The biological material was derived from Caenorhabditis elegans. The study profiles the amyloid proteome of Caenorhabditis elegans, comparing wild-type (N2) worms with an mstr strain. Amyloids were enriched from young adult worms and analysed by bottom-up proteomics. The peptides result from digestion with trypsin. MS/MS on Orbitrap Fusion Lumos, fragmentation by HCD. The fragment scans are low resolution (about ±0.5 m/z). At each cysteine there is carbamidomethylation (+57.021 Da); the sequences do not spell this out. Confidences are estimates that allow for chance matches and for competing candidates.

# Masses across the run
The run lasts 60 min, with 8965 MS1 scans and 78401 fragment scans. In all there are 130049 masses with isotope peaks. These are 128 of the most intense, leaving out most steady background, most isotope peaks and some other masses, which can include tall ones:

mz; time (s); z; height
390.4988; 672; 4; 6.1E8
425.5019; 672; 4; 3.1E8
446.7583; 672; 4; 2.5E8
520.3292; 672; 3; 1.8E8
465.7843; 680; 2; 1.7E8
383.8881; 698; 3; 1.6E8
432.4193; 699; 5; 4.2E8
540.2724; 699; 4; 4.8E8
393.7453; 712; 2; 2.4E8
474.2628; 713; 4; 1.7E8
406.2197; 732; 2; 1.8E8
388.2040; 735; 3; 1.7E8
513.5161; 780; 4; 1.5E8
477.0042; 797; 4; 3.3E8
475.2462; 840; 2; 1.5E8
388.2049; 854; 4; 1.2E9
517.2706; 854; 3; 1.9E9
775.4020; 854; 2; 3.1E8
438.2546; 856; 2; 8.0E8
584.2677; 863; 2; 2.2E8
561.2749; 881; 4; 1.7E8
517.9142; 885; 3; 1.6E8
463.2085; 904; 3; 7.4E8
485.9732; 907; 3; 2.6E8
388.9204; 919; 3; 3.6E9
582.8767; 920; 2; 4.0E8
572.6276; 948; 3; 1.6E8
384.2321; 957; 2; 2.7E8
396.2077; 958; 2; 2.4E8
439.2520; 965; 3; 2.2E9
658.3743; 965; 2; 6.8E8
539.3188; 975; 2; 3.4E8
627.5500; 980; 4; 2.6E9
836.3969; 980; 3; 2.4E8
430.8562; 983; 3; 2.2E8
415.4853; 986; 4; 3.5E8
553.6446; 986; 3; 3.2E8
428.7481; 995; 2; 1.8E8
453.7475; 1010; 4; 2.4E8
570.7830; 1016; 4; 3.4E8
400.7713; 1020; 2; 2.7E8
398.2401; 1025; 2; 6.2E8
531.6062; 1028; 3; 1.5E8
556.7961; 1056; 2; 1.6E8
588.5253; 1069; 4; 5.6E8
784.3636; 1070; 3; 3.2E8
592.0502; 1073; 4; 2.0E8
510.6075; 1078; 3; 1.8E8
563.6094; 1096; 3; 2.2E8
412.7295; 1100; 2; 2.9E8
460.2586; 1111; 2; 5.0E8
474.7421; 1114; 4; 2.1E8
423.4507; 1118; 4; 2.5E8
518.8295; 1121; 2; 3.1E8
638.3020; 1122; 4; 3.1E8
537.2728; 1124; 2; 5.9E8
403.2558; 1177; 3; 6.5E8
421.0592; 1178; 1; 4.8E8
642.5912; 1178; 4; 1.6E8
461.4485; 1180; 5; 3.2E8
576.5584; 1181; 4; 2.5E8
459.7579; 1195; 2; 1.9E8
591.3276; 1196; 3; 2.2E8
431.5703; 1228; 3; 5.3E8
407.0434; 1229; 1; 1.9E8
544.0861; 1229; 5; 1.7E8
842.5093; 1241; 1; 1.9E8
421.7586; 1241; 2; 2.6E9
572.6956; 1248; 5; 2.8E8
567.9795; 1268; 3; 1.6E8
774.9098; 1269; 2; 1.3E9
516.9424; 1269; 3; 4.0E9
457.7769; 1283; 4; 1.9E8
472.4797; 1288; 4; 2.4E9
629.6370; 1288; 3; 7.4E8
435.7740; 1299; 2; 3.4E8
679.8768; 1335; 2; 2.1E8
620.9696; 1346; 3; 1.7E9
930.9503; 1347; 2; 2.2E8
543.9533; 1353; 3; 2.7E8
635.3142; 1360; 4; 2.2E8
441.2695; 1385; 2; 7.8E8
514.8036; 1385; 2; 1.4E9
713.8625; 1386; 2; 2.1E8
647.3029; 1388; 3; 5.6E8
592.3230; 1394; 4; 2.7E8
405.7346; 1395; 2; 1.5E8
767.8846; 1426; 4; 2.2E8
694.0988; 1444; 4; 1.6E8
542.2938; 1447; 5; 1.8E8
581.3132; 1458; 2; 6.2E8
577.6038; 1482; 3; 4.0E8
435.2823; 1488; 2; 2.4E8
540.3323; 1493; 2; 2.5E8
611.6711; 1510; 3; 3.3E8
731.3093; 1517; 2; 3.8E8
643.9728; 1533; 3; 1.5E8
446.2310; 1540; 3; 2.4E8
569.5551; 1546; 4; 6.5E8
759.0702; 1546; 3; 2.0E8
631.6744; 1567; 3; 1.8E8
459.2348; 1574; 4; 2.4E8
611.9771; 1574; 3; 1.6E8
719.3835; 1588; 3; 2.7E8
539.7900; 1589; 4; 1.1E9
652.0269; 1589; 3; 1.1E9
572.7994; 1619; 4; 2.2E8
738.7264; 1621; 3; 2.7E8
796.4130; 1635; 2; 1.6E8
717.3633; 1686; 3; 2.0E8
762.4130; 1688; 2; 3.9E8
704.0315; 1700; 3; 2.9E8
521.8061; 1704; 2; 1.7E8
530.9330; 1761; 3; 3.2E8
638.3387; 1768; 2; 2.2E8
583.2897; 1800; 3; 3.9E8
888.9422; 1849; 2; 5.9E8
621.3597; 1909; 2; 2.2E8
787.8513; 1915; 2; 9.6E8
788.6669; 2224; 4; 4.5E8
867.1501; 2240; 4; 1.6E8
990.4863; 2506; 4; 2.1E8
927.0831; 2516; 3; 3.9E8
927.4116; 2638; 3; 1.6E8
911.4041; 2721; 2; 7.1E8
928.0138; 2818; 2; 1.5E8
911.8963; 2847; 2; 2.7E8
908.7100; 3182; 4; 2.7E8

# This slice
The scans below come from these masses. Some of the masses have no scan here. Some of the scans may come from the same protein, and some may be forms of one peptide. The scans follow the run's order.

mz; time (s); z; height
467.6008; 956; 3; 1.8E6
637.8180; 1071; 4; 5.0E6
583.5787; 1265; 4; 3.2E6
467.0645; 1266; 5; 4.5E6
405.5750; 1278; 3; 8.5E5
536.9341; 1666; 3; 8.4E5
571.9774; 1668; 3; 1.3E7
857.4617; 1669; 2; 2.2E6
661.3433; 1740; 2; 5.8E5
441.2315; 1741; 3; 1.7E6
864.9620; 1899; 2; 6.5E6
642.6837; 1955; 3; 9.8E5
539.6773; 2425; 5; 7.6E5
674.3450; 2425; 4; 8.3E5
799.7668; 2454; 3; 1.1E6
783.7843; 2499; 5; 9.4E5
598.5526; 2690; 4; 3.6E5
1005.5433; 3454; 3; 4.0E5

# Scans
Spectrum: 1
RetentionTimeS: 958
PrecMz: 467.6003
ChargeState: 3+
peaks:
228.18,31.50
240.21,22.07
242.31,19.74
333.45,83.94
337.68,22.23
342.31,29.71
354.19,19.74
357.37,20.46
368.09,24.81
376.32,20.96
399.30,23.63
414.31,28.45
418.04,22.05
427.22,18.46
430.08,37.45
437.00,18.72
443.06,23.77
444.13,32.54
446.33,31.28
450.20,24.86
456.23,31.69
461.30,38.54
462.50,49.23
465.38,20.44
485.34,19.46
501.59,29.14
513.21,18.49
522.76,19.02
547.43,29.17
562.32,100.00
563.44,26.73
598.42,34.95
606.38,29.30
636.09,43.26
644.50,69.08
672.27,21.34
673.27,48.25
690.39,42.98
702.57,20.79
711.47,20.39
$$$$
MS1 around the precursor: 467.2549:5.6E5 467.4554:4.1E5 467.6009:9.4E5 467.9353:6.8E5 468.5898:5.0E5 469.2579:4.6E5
Assignment: LKVQEIQTQSAR
How sure: 99%
From: Intermediate filament protein ifa-1 (ifa-1, P90901)
Marked peaks:
y(4)	461.30
y(5)	562.32
y(6)	690.39
y(11)++	644.50
y(11)+++	430.08
b(2)	242.31
b(5)	598.42
b(6)	711.47
y(2)-H2O	228.18
y(5) M+1	563.44

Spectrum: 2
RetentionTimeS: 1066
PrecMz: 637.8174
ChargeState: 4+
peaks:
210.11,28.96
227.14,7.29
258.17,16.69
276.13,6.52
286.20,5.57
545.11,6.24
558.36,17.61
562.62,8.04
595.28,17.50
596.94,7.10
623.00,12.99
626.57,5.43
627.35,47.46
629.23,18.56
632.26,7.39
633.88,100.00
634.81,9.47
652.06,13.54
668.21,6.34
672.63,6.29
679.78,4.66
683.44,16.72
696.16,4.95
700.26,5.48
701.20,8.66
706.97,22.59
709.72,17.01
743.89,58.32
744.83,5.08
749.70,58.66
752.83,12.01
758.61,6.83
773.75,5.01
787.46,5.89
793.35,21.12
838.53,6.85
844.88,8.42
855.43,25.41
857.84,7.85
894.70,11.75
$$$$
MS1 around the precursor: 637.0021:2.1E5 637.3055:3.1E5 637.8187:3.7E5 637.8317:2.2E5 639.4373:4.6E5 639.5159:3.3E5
Assignment: no peptide assigned

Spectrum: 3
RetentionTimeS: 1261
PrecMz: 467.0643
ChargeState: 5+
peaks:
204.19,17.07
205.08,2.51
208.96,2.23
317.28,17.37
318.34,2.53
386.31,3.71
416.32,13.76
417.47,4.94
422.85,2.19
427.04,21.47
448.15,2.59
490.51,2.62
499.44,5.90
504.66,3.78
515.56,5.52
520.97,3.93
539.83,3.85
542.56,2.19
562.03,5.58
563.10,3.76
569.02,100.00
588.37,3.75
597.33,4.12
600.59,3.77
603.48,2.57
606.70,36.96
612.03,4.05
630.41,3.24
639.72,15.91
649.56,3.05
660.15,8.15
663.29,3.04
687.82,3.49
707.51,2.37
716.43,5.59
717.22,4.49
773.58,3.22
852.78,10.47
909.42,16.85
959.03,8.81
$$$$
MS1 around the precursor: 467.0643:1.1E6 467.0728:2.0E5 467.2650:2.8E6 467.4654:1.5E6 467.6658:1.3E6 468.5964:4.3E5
Assignment: SGKLLAHYHDNVRPDIVVLGK
How sure: 99%
From: Probable ornithine aminotransferase, mitochondrial (oatr-1, Q18040)
Marked peaks:
y(2)	204.19
y(3)	317.28
y(4)	416.32
b(4)	386.31
b(5)	499.44
b(7)	707.51
b(10)++	562.03
b(15)++	852.78
b(15)+++	569.02
b(16)++	909.42
b(16)+++	606.70
b(17)+++	639.72
b(8)-H2O++	427.04
b(12)-NH3++	660.15
y(4) M+1	417.47

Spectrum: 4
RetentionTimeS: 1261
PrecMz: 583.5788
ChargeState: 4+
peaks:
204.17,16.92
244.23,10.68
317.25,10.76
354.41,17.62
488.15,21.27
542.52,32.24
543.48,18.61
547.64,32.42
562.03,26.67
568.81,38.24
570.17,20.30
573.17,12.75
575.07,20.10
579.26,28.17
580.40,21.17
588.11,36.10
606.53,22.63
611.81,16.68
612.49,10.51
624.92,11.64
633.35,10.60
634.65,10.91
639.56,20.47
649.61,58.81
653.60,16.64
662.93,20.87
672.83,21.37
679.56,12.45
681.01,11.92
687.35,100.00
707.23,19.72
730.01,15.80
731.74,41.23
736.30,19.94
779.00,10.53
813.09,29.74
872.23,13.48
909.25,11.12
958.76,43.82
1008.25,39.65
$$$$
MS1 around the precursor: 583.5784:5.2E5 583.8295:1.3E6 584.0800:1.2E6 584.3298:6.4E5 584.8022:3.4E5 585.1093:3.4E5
The same neutral mass as scan 3, in a different charge state and at about the same time. Recurring here: that scan's b(7), b(10)++, b(15)+++, b(16)++, b(16)+++, y(2) and y(3).
Assignment: SGKLLAHYHDNVRPDIVVLGK
How sure: 99%
From: Probable ornithine aminotransferase, mitochondrial (oatr-1, Q18040)
Marked peaks:
y(2)	204.17
y(3)	317.25
y(12)++	662.93
y(13)++	731.74
y(13)+++	488.15
y(14)++	813.09
y(14)+++	542.52
y(15)+++	588.11
y(16)+++	611.81
y(17)+++	649.61
y(18)+++	687.35
y(19)+++	730.01
b(6)	570.17
b(7)	707.23
b(7)++	354.41
b(10)++	562.03
b(15)+++	568.81
b(16)++	909.25
b(16)+++	606.53
b(17)++	958.76
b(18)++	1008.25
prec-H2O++++	579.26

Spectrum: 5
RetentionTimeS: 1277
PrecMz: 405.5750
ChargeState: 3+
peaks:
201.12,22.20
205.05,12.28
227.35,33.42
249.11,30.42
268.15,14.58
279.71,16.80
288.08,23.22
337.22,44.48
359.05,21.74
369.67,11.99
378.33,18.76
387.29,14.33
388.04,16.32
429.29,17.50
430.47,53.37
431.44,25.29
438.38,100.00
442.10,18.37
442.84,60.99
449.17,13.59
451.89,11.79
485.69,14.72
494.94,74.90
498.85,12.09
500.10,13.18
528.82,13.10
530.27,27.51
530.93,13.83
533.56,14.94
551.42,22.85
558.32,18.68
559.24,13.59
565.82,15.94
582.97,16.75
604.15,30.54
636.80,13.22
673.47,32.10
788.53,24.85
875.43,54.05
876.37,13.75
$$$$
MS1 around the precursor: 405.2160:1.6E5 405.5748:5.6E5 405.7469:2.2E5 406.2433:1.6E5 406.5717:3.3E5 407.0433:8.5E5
Assignment: LLLSDDKAAIR
How sure: 99%
From: Dynamin-like GTPase OPA1, mitochondrial (eat-3, Q18965)
Marked peaks:
y(2)	288.08
y(3)	359.05
y(4)	430.47
y(5)	558.32
y(5)++	279.71
y(6)	673.47
y(6)++	337.22
y(7)	788.53
y(8)	875.43
y(8)++	438.38
y(9)++	494.94
y(10)++	551.42
b(2)	227.35
y(8) M+1	876.37

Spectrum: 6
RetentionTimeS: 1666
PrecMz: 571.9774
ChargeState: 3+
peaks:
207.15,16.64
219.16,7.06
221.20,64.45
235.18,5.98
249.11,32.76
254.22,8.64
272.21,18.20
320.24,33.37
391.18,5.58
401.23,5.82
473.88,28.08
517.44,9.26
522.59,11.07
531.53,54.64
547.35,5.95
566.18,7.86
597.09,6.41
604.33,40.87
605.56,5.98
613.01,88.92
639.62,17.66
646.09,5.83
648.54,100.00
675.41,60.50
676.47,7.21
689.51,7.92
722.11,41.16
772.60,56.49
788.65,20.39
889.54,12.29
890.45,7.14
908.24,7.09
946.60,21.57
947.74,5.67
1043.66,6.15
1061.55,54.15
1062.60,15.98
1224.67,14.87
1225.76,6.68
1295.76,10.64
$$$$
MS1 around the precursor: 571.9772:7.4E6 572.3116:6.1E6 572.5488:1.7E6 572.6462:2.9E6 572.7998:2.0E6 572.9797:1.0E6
Assignment: AVTFAYN[+0.9840]GTIASTLRK
How sure: 99%
From: Cytochrome b-c1 complex subunit 7 (CELE_T02H6.11, Q9N5E4)
Marked peaks:
y(4)	517.44
y(5)	604.33
y(6)	675.41
y(7)	788.65
y(8)	889.54
y(9)	946.60
y(9)++	473.88
y(10)	1061.55
y(10)++	531.53
y(11)	1224.67
y(11)++	613.01
y(12)	1295.76
y(12)++	648.54
y(13)++	722.11
y(14)++	772.60
b(3)	272.21
y(10)-H2O	1043.66
y(10)-H2O++	522.59
y(12)-H2O++	639.62
b(3)-H2O	254.22
b(4)-H2O	401.23
a(4)	391.18
prec-H2O+++	566.18
y(6) M+1	676.47
y(8) M+1	890.45
y(9) M+1	947.74
y(10) M+1	1062.60
y(11) M+1	1225.76

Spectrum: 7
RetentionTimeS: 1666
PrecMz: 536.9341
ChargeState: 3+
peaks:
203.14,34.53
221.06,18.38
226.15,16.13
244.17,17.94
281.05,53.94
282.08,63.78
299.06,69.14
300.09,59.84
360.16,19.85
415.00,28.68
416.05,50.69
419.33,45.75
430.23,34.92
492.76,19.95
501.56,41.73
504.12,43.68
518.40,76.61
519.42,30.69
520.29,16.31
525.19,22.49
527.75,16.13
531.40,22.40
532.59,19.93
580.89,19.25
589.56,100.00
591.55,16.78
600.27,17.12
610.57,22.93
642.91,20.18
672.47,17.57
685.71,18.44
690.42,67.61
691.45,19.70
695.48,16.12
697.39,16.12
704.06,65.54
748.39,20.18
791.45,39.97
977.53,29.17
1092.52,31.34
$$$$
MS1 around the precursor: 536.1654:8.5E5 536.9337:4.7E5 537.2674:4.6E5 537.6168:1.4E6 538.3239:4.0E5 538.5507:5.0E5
Assignment: AMADKDWTTAVMLR
How sure: 99%
From: ATP-dependent 6-phosphofructokinase 1 (pfk-1.1, Q9TZL8)
Marked peaks:
y(3)	419.33
y(4)	518.40
y(5)	589.56
y(6)	690.42
y(7)	791.45
y(8)	977.53
y(9)	1092.52
y(12)++	704.06
b(2)	203.14
y(6)-H2O	672.47
y(4) M+1	519.42
y(6) M+1	691.45

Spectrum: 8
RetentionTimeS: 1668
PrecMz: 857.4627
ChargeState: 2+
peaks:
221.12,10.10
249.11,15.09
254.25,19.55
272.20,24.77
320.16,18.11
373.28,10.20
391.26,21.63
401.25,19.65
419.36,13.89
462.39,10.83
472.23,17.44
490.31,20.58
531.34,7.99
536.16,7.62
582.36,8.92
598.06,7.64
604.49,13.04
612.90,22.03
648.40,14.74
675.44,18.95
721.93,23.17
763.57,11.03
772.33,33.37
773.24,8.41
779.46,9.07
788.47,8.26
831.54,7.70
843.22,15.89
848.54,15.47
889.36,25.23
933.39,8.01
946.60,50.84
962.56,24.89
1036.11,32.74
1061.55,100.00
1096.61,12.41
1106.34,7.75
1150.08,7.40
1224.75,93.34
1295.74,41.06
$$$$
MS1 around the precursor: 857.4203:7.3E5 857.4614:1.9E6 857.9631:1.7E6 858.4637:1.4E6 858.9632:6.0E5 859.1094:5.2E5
Same neutral mass as scan 6, in a different charge state and at about the same time. Recurring here: that scan's y(10), y(10)++, y(11), y(11)++, y(12), y(12)++, y(13)++ and y(14)++.
Assignment: AVTFAYN[+0.9840]GTIASTLRK
How sure: 99%
From: Cytochrome b-c1 complex subunit 7 (CELE_T02H6.11, Q9N5E4)
Marked peaks:
y(5)	604.49
y(6)	675.44
y(7)	788.47
y(9)	946.60
y(10)	1061.55
y(10)++	531.34
y(11)	1224.75
y(11)++	612.90
y(12)	1295.74
y(12)++	648.40
y(13)++	721.93
y(14)++	772.33
b(3)	272.20
b(4)	419.36
b(5)	490.31
y(14)-H2O++	763.57
b(3)-H2O	254.25
b(4)-H2O	401.25
b(5)-H2O	472.23
a(4)	391.26
a(5)	462.39
prec-H2O++	848.54

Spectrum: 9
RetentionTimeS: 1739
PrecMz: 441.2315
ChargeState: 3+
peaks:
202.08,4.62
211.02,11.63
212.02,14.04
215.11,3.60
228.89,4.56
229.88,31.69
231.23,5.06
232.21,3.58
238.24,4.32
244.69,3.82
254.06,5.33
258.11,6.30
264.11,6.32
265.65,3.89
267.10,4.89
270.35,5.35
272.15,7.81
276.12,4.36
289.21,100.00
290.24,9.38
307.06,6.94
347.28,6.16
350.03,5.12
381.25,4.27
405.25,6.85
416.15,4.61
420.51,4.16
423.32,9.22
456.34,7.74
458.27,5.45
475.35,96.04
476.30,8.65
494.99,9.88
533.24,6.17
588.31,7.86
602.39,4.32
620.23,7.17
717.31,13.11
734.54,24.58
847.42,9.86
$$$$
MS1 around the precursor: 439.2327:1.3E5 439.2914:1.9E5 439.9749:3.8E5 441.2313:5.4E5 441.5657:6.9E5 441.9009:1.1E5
Assignment: KFAWSNLWGGR
How sure: 99%
From: Cytochrome b-c1 complex subunit 7 (CELE_T02H6.11, Q9N5E4)
Marked peaks:
y(3)	289.21
y(4)	475.35
y(5)	588.31
b(2)	276.12
b(3)	347.28
b(4)	533.24
b(5)	620.23
b(6)	734.54
b(7)	847.42
y(2)-NH3	215.11
y(3)-NH3	272.15
y(4)-NH3	458.27
b(6)-NH3	717.31
y(4) M+1	476.30

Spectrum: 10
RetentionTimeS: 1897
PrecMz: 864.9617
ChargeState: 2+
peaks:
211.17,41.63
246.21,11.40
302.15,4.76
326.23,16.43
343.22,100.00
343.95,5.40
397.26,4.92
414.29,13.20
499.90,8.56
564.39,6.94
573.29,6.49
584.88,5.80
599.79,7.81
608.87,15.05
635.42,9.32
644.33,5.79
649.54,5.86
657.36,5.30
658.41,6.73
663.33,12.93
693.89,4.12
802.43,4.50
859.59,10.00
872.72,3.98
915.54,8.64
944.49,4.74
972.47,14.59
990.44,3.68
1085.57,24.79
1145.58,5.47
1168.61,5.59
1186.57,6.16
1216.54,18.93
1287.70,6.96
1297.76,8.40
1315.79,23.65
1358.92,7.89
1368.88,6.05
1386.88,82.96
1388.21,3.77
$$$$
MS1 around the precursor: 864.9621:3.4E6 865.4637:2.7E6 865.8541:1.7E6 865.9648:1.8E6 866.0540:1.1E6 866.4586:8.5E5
Assignment: IEKSLENEEKWPVK
How sure: 60%
From: Multidrug resistance-associated protein 1 (mrp-8, Q9XW61), if the peptide is right
Marked peaks:
y(2)	246.21
y(5)	657.36
y(7)	915.54
b(11)	1386.88
b(11)++	693.89
y(3)-NH3	326.23
b(11)-H2O	1368.88
y(3) or a(3)	343.22

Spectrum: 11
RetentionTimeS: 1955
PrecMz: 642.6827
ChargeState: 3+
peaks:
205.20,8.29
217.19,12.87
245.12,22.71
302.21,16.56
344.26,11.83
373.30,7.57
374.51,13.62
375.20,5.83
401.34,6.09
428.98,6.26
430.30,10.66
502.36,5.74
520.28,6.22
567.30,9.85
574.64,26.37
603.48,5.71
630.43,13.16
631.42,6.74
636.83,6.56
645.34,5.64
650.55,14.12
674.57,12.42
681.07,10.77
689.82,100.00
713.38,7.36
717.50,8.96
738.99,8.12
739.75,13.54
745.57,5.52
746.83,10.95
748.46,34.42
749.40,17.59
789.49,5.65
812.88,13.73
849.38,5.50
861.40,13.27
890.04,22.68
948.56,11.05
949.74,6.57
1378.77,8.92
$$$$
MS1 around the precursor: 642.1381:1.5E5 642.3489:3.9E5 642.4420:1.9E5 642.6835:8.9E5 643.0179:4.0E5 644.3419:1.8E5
Assignment: FGPFVPGFKTVPYN[+0.9840]NLK
How sure: 45%
Could also be: FGPFVPGFKTVPYNNLK at M+1 (35%); FGPFVPGFKTVPYNN[+0.9840]LK (10%)
Either deamidation, or the instrument picked a heavier isotope.
From: Probable ornithine aminotransferase, mitochondrial (oatr-1, Q18040)
Marked peaks (first sequence):
y(4)++	245.12
y(6)	749.40
y(6)++	375.20
y(12)	1378.77
y(12)++	689.82
y(13)++	739.75
y(14)++	812.88
y(15)++	861.40
y(16)++	890.04
b(2)	205.20
b(3)	302.21
b(6)	645.34
b(8)	849.38
y(12)-H2O++	681.07
a(5)	520.28
prec-H2O+++	636.83

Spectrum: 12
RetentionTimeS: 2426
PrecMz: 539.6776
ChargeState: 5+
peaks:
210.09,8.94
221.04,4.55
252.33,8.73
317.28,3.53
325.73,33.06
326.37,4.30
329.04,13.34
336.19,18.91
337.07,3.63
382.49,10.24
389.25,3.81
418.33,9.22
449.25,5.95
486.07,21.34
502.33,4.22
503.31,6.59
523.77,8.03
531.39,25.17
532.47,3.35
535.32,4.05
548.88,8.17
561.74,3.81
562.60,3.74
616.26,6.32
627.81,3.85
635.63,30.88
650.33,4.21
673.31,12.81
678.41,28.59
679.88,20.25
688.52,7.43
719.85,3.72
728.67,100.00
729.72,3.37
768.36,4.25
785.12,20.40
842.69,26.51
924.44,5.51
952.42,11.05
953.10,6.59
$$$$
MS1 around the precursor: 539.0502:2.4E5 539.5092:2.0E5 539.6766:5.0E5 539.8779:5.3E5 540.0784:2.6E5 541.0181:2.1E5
Assignment: FRNLFLGYDLPFDRHDWIVDR
How sure: 99%
From: Probable holocytochrome-c-type synthase (cchl-1, P53703)
Marked peaks:
y(3)	389.25
y(4)	502.33
y(5)	688.52
y(8)++	548.88
y(10)++	679.88
y(11)++	728.67
y(11)+++	486.07
y(12)++	785.12
y(12)+++	523.77
y(13)++	842.69
y(15)++	952.42
y(15)+++	635.63
y(16)+++	673.31
b(3)	418.33
b(3)++	210.09
b(4)	531.39
b(5)	678.41
b(4) M+1	532.47

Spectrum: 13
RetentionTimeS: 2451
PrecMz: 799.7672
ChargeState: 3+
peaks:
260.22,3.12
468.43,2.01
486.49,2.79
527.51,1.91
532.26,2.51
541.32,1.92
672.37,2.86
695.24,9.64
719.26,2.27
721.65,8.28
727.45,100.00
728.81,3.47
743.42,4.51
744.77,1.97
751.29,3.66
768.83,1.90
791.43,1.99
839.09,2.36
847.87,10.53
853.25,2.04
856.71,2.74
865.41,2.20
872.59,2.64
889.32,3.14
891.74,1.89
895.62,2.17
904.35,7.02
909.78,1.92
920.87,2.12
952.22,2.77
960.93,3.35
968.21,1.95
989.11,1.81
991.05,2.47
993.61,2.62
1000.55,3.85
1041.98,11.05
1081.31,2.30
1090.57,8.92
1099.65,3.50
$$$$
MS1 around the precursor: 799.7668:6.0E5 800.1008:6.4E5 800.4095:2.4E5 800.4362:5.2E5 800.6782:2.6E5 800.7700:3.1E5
Assignment: FAPPLCINKEQVEQAADIIIK
How sure: 90%
From: Probable ornithine aminotransferase, mitochondrial (oatr-1, Q18040)
Marked peaks:
y(2)	260.22
y(4)	486.49
y(6)	672.37
y(7)	743.42
y(9)	1000.55
y(10)	1099.65
y(15)++	856.71
y(18)++	1041.98
y(19)++	1090.57
y(19)+++	727.45
y(4)-H2O	468.43
y(15)-H2O++ or y(15)-NH3++	847.87

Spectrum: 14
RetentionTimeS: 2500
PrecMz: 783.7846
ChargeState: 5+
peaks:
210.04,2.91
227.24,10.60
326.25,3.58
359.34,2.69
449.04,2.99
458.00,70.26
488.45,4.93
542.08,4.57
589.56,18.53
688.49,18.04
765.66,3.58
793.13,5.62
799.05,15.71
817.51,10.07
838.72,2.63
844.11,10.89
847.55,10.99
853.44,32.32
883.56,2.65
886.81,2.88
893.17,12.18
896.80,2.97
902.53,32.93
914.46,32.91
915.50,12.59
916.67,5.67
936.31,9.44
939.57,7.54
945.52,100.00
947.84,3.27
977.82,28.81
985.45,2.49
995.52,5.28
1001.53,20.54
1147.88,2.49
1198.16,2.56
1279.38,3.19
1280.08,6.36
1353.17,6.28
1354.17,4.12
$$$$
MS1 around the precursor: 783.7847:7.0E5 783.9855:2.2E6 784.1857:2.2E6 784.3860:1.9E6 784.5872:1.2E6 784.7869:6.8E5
Assignment: KFAWSNLWGGREYGLQFHDTYFEPAPEVTEALR
How sure: 90%
From: Cytochrome b-c1 complex subunit 7 (CELE_T02H6.11, Q9N5E4)
Marked peaks:
y(3)	359.34
y(4)	488.45
y(5)	589.56
y(6)	688.49
y(7)	817.51
y(8)	914.46
y(8)++	458.00
y(9)	985.45
y(10)++	542.08
b(7)	847.55
b(15)++	883.56
b(16)++	947.84
b(21)++	1279.38
b(21)+++	853.44
b(22)+++	902.53
b(23)+++	945.52
b(24)+++	977.82
b(25)+++	1001.53
y(8) M+1	915.50

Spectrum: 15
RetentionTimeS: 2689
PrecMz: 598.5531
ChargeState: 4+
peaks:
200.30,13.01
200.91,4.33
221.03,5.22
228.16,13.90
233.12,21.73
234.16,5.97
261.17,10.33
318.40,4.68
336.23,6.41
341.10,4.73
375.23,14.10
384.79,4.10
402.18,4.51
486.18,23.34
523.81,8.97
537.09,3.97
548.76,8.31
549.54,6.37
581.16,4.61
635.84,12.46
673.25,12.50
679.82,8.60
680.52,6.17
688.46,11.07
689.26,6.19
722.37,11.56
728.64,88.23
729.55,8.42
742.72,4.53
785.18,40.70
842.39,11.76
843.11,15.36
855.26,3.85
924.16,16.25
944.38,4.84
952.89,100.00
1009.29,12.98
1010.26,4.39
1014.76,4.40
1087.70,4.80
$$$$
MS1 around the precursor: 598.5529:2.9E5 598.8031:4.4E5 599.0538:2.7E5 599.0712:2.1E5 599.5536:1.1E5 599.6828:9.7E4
Compared with scan 12, the neutral mass is about 303.17 Da lighter. Shared peaks include scan 12's y(10)++, y(11)++, y(11)+++, y(12)++, y(12)+++, y(13)++, y(15)++ and y(16)+++. Shifted by that mass: that scan's b(4) to 228.16 (b(2) here), b(5) to 375.23 (b(3) here).
Assignment: NLFLGYDLPFDRHDWIVDR
How sure: 99%
From: Probable holocytochrome-c-type synthase (cchl-1, P53703)
Marked peaks:
y(5)	688.46
y(6)++	402.18
y(8)++	548.76
y(10)++	679.82
y(11)++	728.64
y(11)+++	486.18
y(12)++	785.18
y(12)+++	523.81
y(13)++	842.39
y(14)++	924.16
y(15)++	952.89
y(16)++	1009.29
y(16)+++	673.25
y(17)+++	722.37
b(2)	228.16
b(3)	375.23
a(2)	200.30

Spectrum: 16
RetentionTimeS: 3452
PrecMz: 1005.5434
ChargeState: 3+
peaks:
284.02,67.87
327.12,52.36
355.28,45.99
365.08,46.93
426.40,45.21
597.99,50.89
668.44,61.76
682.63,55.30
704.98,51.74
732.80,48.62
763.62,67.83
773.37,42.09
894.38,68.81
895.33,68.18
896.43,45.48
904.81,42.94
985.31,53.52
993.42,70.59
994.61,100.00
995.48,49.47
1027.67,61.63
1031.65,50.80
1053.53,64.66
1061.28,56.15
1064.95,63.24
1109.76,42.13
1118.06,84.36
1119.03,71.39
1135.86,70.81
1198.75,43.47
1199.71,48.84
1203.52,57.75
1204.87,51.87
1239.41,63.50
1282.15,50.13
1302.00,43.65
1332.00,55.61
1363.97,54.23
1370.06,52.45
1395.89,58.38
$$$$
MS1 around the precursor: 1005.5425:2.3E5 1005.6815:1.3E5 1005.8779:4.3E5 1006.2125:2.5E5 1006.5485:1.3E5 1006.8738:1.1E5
Assignment: VAIAALEILQEEKLVENSAVMGDLLMSK
How sure: 90%
From: Probable ornithine aminotransferase, mitochondrial (oatr-1, Q18040)
Marked peaks:
y(3)	365.08
y(8)	894.38
y(9)	993.42
b(3)	284.02
b(4)	355.28
b(5)	426.40
b(7)	668.44
b(13)++	704.98
b(20)++ or y(19)++	1061.28

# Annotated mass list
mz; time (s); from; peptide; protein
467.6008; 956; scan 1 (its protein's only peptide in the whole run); LKVQEIQTQSAR; ifa-1 (rests on one peptide)
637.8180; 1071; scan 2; unlabelled; -
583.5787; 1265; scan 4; SGKLLAHYHDNVRPDIVVLGK; oatr-1
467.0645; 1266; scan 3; SGKLLAHYHDNVRPDIVVLGK; oatr-1
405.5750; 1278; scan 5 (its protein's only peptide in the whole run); LLLSDDKAAIR; eat-3 (rests on one peptide)
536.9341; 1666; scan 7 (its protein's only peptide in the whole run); AMADKDWTTAVMLR; pfk-1.1 (rests on one peptide)
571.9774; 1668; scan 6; AVTFAYN[+0.9840]GTIASTLRK; Cytochrome b-c1 complex subunit 7 (Q9N5E4)
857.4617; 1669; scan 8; AVTFAYN[+0.9840]GTIASTLRK; Cytochrome b-c1 complex subunit 7 (Q9N5E4)
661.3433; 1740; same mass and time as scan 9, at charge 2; KFAWSNLWGGR; Cytochrome b-c1 complex subunit 7 (Q9N5E4)
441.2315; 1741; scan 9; KFAWSNLWGGR; Cytochrome b-c1 complex subunit 7 (Q9N5E4)
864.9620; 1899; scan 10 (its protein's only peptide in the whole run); IEKSLENEEKWPVK (uncertain); mrp-8, if the peptide is right (rests on one peptide)
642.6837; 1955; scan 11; FGPFVPGFKTVPYN[+0.9840]NLK (uncertain); oatr-1
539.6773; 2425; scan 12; FRNLFLGYDLPFDRHDWIVDR; cchl-1
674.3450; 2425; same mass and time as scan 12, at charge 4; FRNLFLGYDLPFDRHDWIVDR; cchl-1
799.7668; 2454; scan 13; FAPPLCINKEQVEQAADIIIK; oatr-1
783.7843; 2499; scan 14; KFAWSNLWGGREYGLQFHDTYFEPAPEVTEALR; Cytochrome b-c1 complex subunit 7 (Q9N5E4)
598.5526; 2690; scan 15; NLFLGYDLPFDRHDWIVDR; cchl-1
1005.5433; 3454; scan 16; VAIAALEILQEEKLVENSAVMGDLLMSK; oatr-1

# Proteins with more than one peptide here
- Scans 3, 4, 11, 13 and 16: 4 peptides of Probable ornithine aminotransferase, mitochondrial (oatr-1, Q18040). These scans cover residues 178-194, 253-273, 313-340 and 393-413 of its 422 residues.
- Scans 6, 8, 9 and 14: 3 peptides of Cytochrome b-c1 complex subunit 7 (CELE_T02H6.11, Q9N5E4). These scans cover residues 9-56 of its 130 residues.
- Scans 12 and 15: 2 peptides of Probable holocytochrome-c-type synthase (cchl-1, P53703). These scans cover residues 186-206 of its 280 residues.